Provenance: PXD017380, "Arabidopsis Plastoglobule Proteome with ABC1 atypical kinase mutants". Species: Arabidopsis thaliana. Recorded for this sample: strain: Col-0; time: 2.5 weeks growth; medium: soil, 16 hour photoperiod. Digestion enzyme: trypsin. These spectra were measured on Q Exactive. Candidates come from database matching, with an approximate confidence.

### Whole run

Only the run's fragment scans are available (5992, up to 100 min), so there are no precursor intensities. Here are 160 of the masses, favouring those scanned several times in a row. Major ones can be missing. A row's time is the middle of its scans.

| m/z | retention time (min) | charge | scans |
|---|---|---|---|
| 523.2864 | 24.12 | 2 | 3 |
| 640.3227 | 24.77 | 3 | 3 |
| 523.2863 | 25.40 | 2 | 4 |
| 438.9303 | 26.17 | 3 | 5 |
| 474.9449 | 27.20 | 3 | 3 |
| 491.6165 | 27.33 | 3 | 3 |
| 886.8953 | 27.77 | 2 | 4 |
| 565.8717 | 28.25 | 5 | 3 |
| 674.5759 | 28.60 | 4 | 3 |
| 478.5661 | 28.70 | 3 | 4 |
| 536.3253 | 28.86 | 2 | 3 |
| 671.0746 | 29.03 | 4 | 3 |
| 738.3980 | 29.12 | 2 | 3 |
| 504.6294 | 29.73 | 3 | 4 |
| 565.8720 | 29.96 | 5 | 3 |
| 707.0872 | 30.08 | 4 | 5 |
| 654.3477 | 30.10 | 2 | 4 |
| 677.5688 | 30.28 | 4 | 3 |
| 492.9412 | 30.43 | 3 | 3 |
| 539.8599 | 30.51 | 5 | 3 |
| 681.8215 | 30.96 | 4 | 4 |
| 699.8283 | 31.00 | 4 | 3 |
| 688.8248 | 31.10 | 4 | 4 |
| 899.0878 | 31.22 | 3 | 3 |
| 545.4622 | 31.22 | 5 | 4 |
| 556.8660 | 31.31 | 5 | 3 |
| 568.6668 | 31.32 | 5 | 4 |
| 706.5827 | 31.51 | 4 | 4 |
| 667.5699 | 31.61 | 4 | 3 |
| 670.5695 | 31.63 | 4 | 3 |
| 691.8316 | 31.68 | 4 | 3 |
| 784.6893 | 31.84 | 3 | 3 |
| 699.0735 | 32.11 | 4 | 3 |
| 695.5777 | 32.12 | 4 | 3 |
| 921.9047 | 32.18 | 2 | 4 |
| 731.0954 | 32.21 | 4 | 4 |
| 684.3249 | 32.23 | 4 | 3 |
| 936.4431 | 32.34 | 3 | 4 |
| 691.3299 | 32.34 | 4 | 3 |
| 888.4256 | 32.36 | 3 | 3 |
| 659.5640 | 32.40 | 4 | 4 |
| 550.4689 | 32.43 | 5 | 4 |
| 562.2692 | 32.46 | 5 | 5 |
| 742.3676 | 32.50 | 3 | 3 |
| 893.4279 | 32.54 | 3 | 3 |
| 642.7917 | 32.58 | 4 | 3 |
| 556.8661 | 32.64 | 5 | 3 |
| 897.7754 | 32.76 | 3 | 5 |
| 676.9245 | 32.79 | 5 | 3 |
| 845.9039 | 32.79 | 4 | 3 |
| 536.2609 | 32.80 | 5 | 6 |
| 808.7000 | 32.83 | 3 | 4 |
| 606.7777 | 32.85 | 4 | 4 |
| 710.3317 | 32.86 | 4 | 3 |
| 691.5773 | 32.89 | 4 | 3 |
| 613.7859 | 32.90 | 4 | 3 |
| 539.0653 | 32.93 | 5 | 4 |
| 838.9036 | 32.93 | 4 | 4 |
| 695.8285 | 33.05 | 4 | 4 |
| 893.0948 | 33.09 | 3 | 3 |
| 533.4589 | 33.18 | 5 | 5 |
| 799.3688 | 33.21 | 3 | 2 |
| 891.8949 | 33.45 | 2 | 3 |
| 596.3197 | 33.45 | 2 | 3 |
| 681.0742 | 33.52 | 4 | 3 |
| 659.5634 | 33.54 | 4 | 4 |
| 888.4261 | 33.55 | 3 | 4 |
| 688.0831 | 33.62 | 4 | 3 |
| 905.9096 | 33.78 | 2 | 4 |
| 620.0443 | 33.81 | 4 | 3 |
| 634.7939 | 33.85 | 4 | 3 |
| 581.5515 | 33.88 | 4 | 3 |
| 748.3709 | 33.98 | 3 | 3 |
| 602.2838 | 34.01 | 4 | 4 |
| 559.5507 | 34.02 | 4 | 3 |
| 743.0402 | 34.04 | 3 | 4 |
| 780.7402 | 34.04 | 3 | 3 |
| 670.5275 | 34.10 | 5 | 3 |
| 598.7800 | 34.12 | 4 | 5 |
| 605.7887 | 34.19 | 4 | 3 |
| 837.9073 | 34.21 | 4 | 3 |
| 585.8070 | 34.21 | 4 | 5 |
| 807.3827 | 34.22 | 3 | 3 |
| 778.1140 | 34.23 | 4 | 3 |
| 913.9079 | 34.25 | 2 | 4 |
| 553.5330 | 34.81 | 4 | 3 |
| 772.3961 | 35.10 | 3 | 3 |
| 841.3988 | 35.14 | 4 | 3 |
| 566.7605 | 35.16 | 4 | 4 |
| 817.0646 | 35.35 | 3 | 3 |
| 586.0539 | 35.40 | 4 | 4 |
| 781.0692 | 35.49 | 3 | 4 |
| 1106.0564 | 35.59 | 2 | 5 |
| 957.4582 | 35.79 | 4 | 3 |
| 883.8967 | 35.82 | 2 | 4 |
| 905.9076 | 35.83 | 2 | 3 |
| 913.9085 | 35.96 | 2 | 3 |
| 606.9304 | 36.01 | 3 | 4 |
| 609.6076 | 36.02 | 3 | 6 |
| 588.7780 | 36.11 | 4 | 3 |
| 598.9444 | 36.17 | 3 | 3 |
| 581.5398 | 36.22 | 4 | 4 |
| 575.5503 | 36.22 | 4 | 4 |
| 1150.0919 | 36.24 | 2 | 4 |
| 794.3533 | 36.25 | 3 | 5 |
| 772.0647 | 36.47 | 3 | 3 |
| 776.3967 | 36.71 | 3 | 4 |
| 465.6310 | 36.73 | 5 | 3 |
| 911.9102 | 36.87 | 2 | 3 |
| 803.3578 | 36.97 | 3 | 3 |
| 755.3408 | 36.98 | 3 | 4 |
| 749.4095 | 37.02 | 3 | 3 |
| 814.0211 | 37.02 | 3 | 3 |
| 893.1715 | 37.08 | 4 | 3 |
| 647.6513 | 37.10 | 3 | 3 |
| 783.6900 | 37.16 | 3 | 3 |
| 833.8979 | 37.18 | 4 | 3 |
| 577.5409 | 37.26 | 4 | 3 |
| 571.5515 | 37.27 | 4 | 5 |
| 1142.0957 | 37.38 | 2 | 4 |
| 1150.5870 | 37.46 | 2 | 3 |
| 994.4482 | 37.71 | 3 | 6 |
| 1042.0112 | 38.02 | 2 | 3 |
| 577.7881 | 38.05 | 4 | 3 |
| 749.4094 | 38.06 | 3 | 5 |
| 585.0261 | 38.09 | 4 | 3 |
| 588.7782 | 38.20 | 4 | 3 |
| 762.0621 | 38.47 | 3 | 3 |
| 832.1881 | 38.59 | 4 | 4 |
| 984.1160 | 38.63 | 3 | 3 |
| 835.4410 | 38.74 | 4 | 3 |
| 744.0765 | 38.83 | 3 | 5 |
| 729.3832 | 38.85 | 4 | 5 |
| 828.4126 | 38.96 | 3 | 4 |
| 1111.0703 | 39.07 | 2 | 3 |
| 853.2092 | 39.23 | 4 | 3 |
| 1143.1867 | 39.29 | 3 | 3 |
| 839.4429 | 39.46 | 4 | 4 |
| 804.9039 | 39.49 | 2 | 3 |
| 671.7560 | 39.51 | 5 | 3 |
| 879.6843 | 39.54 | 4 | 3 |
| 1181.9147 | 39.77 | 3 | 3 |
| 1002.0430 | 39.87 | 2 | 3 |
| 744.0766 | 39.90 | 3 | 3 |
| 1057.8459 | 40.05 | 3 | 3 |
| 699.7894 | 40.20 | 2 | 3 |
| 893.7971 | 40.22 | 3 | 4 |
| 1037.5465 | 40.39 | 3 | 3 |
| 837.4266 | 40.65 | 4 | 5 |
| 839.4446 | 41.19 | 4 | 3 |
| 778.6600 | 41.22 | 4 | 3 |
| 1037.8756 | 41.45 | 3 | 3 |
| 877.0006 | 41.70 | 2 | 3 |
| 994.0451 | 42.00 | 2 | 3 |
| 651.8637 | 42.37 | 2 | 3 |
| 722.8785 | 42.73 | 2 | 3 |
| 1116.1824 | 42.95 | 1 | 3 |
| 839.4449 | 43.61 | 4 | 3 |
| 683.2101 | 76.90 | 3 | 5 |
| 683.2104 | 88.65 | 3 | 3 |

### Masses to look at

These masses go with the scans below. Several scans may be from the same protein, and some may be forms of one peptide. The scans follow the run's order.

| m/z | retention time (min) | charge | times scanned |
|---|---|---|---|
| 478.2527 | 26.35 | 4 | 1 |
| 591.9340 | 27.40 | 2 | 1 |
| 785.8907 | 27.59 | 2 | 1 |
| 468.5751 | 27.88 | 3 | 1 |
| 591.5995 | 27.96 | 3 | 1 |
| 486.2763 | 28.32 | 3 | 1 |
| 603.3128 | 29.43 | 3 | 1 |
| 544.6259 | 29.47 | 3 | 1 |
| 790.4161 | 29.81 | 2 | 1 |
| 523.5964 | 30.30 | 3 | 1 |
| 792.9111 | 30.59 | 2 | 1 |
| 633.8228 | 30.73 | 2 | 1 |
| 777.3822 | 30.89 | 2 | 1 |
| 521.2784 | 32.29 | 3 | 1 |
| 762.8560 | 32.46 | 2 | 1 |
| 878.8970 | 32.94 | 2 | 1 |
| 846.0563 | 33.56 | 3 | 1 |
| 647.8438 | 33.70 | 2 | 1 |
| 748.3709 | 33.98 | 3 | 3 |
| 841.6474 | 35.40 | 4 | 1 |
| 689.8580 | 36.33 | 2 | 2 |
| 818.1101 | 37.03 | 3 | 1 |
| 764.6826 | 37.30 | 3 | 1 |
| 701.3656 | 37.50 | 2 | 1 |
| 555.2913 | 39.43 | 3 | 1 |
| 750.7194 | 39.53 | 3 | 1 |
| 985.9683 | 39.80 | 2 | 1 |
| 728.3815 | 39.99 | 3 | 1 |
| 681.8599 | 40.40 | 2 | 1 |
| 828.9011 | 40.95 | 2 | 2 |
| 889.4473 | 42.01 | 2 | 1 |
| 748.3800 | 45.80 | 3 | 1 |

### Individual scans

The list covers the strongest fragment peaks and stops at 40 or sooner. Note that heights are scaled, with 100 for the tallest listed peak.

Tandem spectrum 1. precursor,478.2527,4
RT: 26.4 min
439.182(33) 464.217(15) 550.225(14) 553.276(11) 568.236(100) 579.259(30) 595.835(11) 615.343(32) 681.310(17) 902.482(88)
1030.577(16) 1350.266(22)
First choice: HSVDEIAQKPIIDTSEK, 90%
Source protein: Probable protein phosphatase 2C 62 (At4g33500, Q93V88)
Peak labels: 579.259 y5; 902.482 y8; 1030.577 y9; 615.343 y11²⁺; 568.236 b5; 681.310 b6; 553.276 b10²⁺; 550.225 b5-H2O

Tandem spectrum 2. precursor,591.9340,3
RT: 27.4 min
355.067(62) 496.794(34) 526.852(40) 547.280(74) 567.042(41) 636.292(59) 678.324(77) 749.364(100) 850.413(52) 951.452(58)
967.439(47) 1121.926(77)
First choice: NSTDASVM(+15.99)TTAMSGVER selected as M+1, 90%
Source protein: Protein ACTIVITY OF BC1 COMPLEX KINASE 1, chloroplastic (ABC1K1, Q8RWG1)
Peak labels: 547.280 y5; 678.324 y6; 749.364 y7; 850.413 y8; 951.452 y9

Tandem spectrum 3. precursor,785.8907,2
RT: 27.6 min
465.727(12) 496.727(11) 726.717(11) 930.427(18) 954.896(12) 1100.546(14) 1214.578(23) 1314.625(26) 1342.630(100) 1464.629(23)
First choice: LREESEGEVANQPL, 60%
Source protein: Phytyl ester synthase 1, chloroplastic (PES1, Q9ZVN2), if the peptide is right
Peak labels: 930.427 b8; 1214.578 b11; 1342.630 b12; 1314.625 a12

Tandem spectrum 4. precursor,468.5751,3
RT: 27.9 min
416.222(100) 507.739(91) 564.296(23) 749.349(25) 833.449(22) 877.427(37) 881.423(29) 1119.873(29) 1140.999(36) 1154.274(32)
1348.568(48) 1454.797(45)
First choice: IYLHQEGFPGSR, 90%
Source protein: hypothetical protein (At4g35300, A0A178V1T0)
Peak labels: 416.222 y4; 749.349 y7; 877.427 y8; 507.739 y9²⁺

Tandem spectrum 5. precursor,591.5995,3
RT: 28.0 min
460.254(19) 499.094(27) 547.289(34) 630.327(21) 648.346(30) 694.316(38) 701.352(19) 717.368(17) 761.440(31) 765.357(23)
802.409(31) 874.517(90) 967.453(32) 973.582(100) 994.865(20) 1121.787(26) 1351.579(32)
First choice: NSTDASVMTTAM(+15.99)SGVER, 90%
Source protein: Protein ACTIVITY OF BC1 COMPLEX KINASE 1, chloroplastic (ABC1K1, Q8RWG1)
Peak labels: 460.254 y4; 547.289 y5; 694.316 y6; 765.357 y7; 967.453 y9; 802.409 y8-CH4SO

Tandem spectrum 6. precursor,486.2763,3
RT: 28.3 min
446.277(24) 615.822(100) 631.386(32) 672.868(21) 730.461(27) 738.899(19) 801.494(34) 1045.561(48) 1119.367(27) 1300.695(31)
First choice: IIGQDEAVK(+57.02)AISR, 90%
Source protein: Chaperone protein ClpC1, chloroplastic (CLPC1, Q9FI56)
Peak labels: 446.277 y4; 631.386 y5; 730.461 y6; 801.494 y7; 1045.561 y9; 615.822 y11²⁺

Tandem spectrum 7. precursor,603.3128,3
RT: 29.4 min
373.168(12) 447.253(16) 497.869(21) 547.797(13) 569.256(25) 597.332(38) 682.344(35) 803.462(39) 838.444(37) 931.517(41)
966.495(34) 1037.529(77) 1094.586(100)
First choice: NQADSVVYQTEK(+57.02)QLK, 30%
Source protein: Heat shock 70 kDa protein 6, chloroplastic (HSP70-6, Q9STW6) (or a close relative), if the peptide is right
Peak labels: 803.462 y6; 931.517 y7; 1094.586 y8; 547.797 y8²⁺; 597.332 y9²⁺; 838.444 y14-H2O²⁺

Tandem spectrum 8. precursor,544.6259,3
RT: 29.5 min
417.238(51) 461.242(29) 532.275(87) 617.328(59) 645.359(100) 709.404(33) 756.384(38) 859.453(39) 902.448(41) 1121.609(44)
First choice: VGKSSSALEQLDIER, 90%
Source protein: Protein ACTIVITY OF BC1 COMPLEX KINASE 1, chloroplastic (ABC1K1, Q8RWG1)
Peak labels: 532.275 y4; 645.359 y5; 617.328 b7; 859.453 b9; 756.384 y6-NH3

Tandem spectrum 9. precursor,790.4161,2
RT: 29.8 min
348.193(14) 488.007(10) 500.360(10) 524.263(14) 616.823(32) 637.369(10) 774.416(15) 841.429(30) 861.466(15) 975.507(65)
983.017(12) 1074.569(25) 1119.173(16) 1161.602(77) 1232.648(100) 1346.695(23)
First choice: YAIASVNSHIYSVR, 99%
Source protein: Phytyl ester synthase 2, chloroplastic (PES2, Q9LW26)
Peak labels: 637.369 y5; 861.466 y7; 975.507 y8; 1074.569 y9; 1161.602 y10; 1232.648 y11; 616.823 y11²⁺; 348.193 b3

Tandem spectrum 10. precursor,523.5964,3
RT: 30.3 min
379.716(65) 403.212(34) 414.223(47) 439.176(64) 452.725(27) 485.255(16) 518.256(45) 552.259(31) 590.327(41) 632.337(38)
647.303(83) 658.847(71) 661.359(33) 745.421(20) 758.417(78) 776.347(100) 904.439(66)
First choice: DHWLLKEEDIDR, 99%
Source protein: Phytyl ester synthase 2, chloroplastic (PES2, Q9LW26)
Peak labels: 518.256 y4; 647.303 y5; 776.347 y6; 904.439 y7; 452.725 y7²⁺; 658.847 y10²⁺; 485.255 y11³⁺; 439.176 b3; 552.259 b4

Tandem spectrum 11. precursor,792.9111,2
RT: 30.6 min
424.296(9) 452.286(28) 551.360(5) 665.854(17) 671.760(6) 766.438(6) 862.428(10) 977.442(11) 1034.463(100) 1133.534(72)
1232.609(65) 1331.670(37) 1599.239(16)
First choice: PGVVVVGDAEGSEELK, 90%
Source protein: Translocase of chloroplast 159, chloroplastic (TOC159, O81283)
Peak labels: 862.428 y8; 977.442 y9; 1034.463 y10; 1133.534 y11; 1232.609 y12; 1331.670 y13; 452.286 b5; 551.360 b6; 424.296 a5

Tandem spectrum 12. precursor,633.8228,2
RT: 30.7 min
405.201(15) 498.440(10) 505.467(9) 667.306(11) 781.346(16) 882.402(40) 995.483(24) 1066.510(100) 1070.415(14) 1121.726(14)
First choice: TVALTNFDTER, 99%
Source protein: hypothetical protein (AT9943_LOCUS7852, A0A7G2EEC1)
Peak labels: 667.306 y5; 781.346 y6; 882.402 y7; 995.483 y8; 1066.510 y9

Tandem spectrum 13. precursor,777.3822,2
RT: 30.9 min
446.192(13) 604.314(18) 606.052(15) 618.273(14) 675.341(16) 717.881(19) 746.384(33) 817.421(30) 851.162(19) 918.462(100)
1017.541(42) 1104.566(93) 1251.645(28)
First choice: TSNFSVTAAATDVGGR, 99%
Source protein: Protein ACTIVITY OF BC1 COMPLEX KINASE 1, chloroplastic (ABC1K1, Q8RWG1)
Peak labels: 604.314 y6; 675.341 y7; 746.384 y8; 817.421 y9; 918.462 y10; 1017.541 y11; 1104.566 y12; 1251.645 y13

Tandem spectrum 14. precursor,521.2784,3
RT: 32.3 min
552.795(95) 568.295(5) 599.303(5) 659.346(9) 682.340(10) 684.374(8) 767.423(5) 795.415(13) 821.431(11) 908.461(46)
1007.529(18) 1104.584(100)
First choice: IMGGVPVSHFNIYK, 90%
Source protein: Phytyl ester synthase 2, chloroplastic (PES2, Q9LW26)
Peak labels: 684.374 y5; 821.431 y6; 908.461 y7; 1007.529 y8; 1104.584 y9; 552.795 y9²⁺; 659.346 y12²⁺

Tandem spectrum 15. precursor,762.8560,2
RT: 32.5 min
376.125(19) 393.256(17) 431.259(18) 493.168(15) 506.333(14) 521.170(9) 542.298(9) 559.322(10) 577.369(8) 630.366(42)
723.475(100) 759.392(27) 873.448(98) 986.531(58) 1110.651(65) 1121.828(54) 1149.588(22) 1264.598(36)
First choice: EMDYLNEAQNGIK, 99%
Source protein: Uncharacterized aarF domain-containing protein kinase At1g71810, chloroplastic (At1g71810, Q94BU1)
Peak labels: 431.259 y4; 559.322 y5; 630.366 y6; 759.392 y7; 873.448 y8; 986.531 y9; 1149.588 y10; 1264.598 y11; 376.125 b3; 542.298 y5-NH3; 521.170 b4-H2O

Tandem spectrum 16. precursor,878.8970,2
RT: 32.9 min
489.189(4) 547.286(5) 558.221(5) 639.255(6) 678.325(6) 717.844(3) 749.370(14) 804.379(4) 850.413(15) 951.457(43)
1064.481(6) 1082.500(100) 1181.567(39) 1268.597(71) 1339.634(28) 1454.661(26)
Compared with scan 5, this peptide measures about 16.00 Da lighter. The peaks in common include scan 5's y5. Shifted by that mass: scan 5's y6 to 678.325, y7 to 749.370, y9 to 951.457.
First choice: NSTDASVMTTAMSGVER, 99%
Source protein: Protein ACTIVITY OF BC1 COMPLEX KINASE 1, chloroplastic (ABC1K1, Q8RWG1)
Peak labels: 547.286 y5; 678.325 y6; 749.370 y7; 850.413 y8; 951.457 y9; 1082.500 y10; 1181.567 y11; 1268.597 y12; 1339.634 y13; 1454.661 y14; 489.189 b5; 1064.481 y10-H2O; 558.221 b6-H2O

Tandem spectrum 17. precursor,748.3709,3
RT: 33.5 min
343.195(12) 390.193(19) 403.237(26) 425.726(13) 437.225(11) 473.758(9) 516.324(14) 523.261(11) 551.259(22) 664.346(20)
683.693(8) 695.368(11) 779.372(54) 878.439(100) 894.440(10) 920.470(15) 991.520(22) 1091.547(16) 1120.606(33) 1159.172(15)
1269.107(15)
First choice: KPNYPEQSSYGIVM(+15.99)AADSIR selected as M+1, 60%
Source protein: hypothetical protein (AT9943_LOCUS7852, A0A7G2EEC1), if the peptide is right
Peak labels: 779.372 y7; 390.193 y7²⁺; 878.439 y8; 991.520 y9

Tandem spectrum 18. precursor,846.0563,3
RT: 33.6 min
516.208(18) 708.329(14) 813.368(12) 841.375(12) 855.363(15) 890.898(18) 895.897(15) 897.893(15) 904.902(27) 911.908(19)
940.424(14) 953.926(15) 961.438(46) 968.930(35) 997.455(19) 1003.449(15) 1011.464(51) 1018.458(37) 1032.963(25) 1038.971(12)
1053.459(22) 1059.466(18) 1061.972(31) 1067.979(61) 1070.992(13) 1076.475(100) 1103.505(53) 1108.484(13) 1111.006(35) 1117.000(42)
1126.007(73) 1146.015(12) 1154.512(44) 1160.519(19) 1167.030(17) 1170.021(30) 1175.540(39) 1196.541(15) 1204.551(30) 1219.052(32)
First choice: no reliable match

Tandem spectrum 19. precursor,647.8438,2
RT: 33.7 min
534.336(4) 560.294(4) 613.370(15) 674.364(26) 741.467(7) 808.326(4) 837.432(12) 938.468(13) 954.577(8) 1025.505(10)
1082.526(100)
First choice: VLGSTYPW(+31.99)IAR, 85%
Source protein: Uncharacterized aarF domain-containing protein kinase At1g71810, chloroplastic (At1g71810, Q94BU1)
Peak labels: 674.364 y5; 837.432 y6; 938.468 y7; 1025.505 y8; 1082.526 y9

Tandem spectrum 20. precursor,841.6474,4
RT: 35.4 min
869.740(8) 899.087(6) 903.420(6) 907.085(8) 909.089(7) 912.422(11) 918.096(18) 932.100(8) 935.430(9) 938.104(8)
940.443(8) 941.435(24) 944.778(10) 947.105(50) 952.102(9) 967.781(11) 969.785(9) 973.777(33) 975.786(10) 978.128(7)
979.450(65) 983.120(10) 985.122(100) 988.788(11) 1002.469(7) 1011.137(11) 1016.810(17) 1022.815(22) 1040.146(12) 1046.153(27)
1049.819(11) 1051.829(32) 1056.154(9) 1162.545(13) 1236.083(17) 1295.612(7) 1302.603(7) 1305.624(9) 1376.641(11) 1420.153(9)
First choice: unidentified

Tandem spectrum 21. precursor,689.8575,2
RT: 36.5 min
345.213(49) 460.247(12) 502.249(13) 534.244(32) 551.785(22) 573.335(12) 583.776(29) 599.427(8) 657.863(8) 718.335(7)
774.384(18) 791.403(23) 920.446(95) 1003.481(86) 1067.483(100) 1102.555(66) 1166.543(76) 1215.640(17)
First choice: VLVM(+15.99)EW(+31.99)IDGIR, 90%
Source protein: Protein ACTIVITY OF BC1 COMPLEX KINASE 1, chloroplastic (ABC1K1, Q8RWG1)
Peak labels: 460.247 y4; 573.335 y5; 791.403 y6; 920.446 y7; 1067.483 y8; 534.244 y8²⁺; 1166.543 y9; 583.776 y9²⁺; 774.384 y6-NH3; 1003.481 y8-CH4SO; 1102.555 y9-CH4SO; 1215.640 y10-CH4SO

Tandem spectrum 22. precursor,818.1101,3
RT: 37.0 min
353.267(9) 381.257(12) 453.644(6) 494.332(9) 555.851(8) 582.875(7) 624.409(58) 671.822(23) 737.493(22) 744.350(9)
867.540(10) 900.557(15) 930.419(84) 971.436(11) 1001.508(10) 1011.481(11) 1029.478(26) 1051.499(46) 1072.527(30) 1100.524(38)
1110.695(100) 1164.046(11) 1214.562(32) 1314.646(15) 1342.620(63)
First choice: LREESEGEVANQPLYLPGLIPK, 90%
Source protein: Phytyl ester synthase 1, chloroplastic (PES1, Q9ZVN2)
Peak labels: 624.409 y6; 737.493 y7; 900.557 y8; 1110.695 y10; 555.851 y10²⁺; 744.350 b6; 930.419 b8; 1029.478 b9; 1100.524 b10; 1214.562 b11; 1342.620 b12; 671.822 b12²⁺; 1011.481 b9-H2O; 1072.527 a10

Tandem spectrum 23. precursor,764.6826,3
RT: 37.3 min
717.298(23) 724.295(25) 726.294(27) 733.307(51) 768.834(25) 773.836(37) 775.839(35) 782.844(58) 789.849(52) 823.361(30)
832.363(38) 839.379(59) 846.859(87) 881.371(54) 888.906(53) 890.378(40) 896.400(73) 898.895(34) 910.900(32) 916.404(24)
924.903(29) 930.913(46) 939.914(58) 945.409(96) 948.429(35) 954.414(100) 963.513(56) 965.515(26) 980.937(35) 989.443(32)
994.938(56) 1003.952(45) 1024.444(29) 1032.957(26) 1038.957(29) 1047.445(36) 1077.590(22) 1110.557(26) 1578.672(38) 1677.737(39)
First choice: no reliable match

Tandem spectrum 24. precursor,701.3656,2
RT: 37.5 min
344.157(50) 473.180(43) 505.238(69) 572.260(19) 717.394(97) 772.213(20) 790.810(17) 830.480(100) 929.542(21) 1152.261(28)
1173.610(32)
First choice: DIDEVILVGGS(+27.99)TR, 25% / DIDEVILVGGST(+27.99)R, 10%
Source protein: Heat shock 70 kDa protein 6, chloroplastic (HSP70-6, Q9STW6) (or a close relative), if the peptide is right
Peak labels (best match): 505.238 y5; 717.394 y7; 830.480 y8; 929.542 y9; 1173.610 y11; 473.180 b4; 572.260 b5

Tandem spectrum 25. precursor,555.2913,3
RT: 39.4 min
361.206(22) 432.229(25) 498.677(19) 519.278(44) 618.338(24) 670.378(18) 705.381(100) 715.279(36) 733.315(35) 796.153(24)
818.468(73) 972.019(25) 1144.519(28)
First choice: FDIDANGILSVSAVDK, 90%
Source protein: Heat shock 70 kDa protein 6, chloroplastic (HSP70-6, Q9STW6)
Peak labels: 361.206 y3; 519.278 y5; 618.338 y6; 705.381 y7; 818.468 y8; 733.315 b7

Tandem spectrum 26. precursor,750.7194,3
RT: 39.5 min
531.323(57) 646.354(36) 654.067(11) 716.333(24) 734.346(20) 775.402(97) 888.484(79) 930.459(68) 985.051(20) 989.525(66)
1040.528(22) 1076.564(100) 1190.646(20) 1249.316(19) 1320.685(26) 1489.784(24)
First choice: LLM(+15.99)DGTSPVMLSTLEDGTVVR, 90%
Source protein: Phytyl ester synthase 2, chloroplastic (PES2, Q9LW26)
Peak labels: 531.323 y5; 646.354 y6; 775.402 y7; 888.484 y8; 989.525 y9; 1076.564 y10; 1320.685 y12; 734.346 b7; 930.459 b9; 716.333 b7-H2O

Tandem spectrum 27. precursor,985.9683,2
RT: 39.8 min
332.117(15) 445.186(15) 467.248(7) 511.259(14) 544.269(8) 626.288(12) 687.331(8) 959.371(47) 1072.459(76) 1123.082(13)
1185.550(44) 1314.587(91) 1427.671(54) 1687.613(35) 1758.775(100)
First choice: IVSDEIELLW(+31.99)DDGYGSK, 85%
Source protein: Phytyl ester synthase 1, chloroplastic (PES1, Q9ZVN2)
Peak labels: 511.259 y5; 626.288 y6; 959.371 y8; 1072.459 y9; 1185.550 y10; 1314.587 y11; 1427.671 y12; 1758.775 y15; 544.269 b5

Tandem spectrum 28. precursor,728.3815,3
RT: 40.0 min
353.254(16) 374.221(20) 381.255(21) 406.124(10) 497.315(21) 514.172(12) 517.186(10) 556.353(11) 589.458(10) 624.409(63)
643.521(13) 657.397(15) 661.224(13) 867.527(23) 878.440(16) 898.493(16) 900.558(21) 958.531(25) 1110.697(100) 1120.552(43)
Compared with scan 22, this peptide measures about 269.19 Da lighter. The peaks in common include that scan's y6, y8 and y10. Shifted by that mass: that scan's b8 to 661.224 (b6 here).
First choice: EESEGEVANQPLYLPGLIPK, 60%
Source protein: Phytyl ester synthase 1, chloroplastic (PES1, Q9ZVN2), if the peptide is right
Peak labels: 624.409 y6; 900.558 y8; 1110.697 y10; 661.224 b6; 514.172 b5-H2O

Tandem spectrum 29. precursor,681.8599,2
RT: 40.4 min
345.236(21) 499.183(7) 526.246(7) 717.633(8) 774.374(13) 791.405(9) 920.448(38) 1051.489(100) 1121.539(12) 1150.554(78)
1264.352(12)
First choice: VLVMEW(+31.99)IDGIR, 35%
Source protein: Protein ACTIVITY OF BC1 COMPLEX KINASE 1, chloroplastic (ABC1K1, Q8RWG1), if the peptide is right
Peak labels: 791.405 y6; 920.448 y7; 1051.489 y8; 526.246 y8²⁺; 1150.554 y9; 774.374 y6-NH3

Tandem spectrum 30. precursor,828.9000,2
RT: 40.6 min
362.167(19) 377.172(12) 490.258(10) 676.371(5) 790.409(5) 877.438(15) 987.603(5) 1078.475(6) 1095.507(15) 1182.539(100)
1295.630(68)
First choice: DFVLSW(+31.99)SNSVLSDR, 90%
Source protein: Protein ACTIVITY OF BC1 COMPLEX KINASE 1, chloroplastic (ABC1K1, Q8RWG1)
Peak labels: 377.172 y3; 490.258 y4; 676.371 y6; 790.409 y7; 877.438 y8; 1095.507 y9; 1182.539 y10; 1295.630 y11; 362.167 b3; 1078.475 y9-NH3

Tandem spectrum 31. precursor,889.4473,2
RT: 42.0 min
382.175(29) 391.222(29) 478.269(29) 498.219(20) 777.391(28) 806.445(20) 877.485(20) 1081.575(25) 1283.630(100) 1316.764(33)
First choice: AFYLDSGFASLQSPFK, 90%
Source protein: Probable protein phosphatase 2C 62 (At4g33500, Q93V88)
Peak labels: 478.269 y4; 806.445 y7; 877.485 y8; 1081.575 y10; 1283.630 y12; 382.175 b3

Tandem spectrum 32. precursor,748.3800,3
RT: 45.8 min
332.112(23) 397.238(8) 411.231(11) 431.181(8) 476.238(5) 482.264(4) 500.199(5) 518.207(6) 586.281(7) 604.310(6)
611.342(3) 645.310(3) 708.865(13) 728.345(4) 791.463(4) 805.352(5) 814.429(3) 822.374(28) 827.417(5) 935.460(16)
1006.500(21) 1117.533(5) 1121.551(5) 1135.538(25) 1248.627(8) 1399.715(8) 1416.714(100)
First choice: DTDVSPIVPALEAIW(+31.99)QNSAGK, 90%
Source protein: Protein ACTIVITY OF BC1 COMPLEX KINASE 1, chloroplastic (ABC1K1, Q8RWG1)
Peak labels: 476.238 y5; 604.310 y6; 822.374 y7; 935.460 y8; 1006.500 y9; 1135.538 y10; 1248.627 y11; 1416.714 y13; 708.865 y13²⁺; 332.112 b3; 431.181 b4; 518.207 b5; 728.345 b7; 827.417 b8; 805.352 y7-NH3; 1117.533 y10-H2O; 500.199 b5-H2O; 482.264 internal PALEA

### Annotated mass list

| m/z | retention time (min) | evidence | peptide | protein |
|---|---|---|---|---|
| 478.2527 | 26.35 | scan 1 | HSVDEIAQKPIIDTSEK | At4g33500 |
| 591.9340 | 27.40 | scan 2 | NSTDASVM(+15.99)TTAMSGVER selected as M+1 | ABC1K1 |
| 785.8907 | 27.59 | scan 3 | LREESEGEVANQPL (uncertain) | PES1, if the peptide is right |
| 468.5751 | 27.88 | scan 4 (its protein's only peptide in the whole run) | IYLHQEGFPGSR | hypothetical protein (A0A178V1T0) (rests on one peptide) |
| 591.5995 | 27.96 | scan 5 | NSTDASVMTTAM(+15.99)SGVER | ABC1K1 |
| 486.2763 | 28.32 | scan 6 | IIGQDEAVK(+57.02)AISR | CLPC1 |
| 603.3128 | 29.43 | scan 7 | NQADSVVYQTEK(+57.02)QLK (only a guess) | HSP70-6 (or a close relative), if the peptide is right |
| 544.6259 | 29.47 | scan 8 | VGKSSSALEQLDIER | ABC1K1 |
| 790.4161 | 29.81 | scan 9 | YAIASVNSHIYSVR | PES2 |
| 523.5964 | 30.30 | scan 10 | DHWLLKEEDIDR | PES2 |
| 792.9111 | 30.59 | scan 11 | PGVVVVGDAEGSEELK | TOC159 |
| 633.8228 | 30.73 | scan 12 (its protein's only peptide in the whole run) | TVALTNFDTER | hypothetical protein (A0A7G2EEC1) (rests on one peptide) |
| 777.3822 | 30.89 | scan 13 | TSNFSVTAAATDVGGR | ABC1K1 |
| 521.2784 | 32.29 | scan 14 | IMGGVPVSHFNIYK | PES2 |
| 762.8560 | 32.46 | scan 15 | EMDYLNEAQNGIK | At1g71810 |
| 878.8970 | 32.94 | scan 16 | NSTDASVMTTAMSGVER | ABC1K1 |
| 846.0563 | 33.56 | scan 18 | unknown | - |
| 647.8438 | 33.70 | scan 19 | VLGSTYPW(+31.99)IAR | At1g71810 |
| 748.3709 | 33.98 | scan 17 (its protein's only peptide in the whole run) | KPNYPEQSSYGIVM(+15.99)AADSIR selected as M+1 (uncertain) | hypothetical protein (A0A7G2EEC1), if the peptide is right (rests on one peptide) |
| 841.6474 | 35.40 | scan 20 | unknown | - |
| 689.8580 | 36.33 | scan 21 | VLVM(+15.99)EW(+31.99)IDGIR | ABC1K1 |
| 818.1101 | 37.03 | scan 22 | LREESEGEVANQPLYLPGLIPK | PES1 |
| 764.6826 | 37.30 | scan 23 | unknown | - |
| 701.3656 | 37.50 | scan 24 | DIDEVILVGGS(+27.99)TR (only a guess) | HSP70-6 (or a close relative), if the peptide is right |
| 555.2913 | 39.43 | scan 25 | FDIDANGILSVSAVDK | HSP70-6 |
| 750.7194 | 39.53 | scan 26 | LLM(+15.99)DGTSPVMLSTLEDGTVVR | PES2 |
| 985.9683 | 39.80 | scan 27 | IVSDEIELLW(+31.99)DDGYGSK | PES1 |
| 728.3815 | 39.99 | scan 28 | EESEGEVANQPLYLPGLIPK (uncertain) | PES1, if the peptide is right |
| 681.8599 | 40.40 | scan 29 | VLVMEW(+31.99)IDGIR (only a guess) | ABC1K1, if the peptide is right |
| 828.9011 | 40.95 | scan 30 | DFVLSW(+31.99)SNSVLSDR | ABC1K1 |
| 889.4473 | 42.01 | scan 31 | AFYLDSGFASLQSPFK | At4g33500 |
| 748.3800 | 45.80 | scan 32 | DTDVSPIVPALEAIW(+31.99)QNSAGK | ABC1K1 |

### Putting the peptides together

- Scans 1 and 31: 2 peptides of Probable protein phosphatase 2C 62 (At4g33500, Q93V88). These scans cover residues 368-384 and 478-493 of its 724 residues.
- Scans 2, 5, 8, 13, 16, 21, 30 and 32: 6 peptides of Protein ACTIVITY OF BC1 COMPLEX KINASE 1, chloroplastic (ABC1K1, Q8RWG1). These scans cover residues 54-86, 90-104, 352-362, 461-481 and 669-682 of its 682 residues. Scan 29 may belong here too.
- Scans 9, 10, 14 and 26: 4 peptides of Phytyl ester synthase 2, chloroplastic (PES2, Q9LW26). These scans cover residues 312-325, 336-347, 414-434 and 500-513 of its 701 residues.
- Scans 15 and 19: 2 peptides of Uncharacterized aarF domain-containing protein kinase At1g71810, chloroplastic (At1g71810, Q94BU1). These scans cover residues 266-278 and 476-486 of its 692 residues.
- Scans 22 and 27: 2 peptides of Phytyl ester synthase 1, chloroplastic (PES1, Q9ZVN2). These scans cover residues 74-90 and 604-625 of its 704 residues. Scans 3 and 28 may belong here too.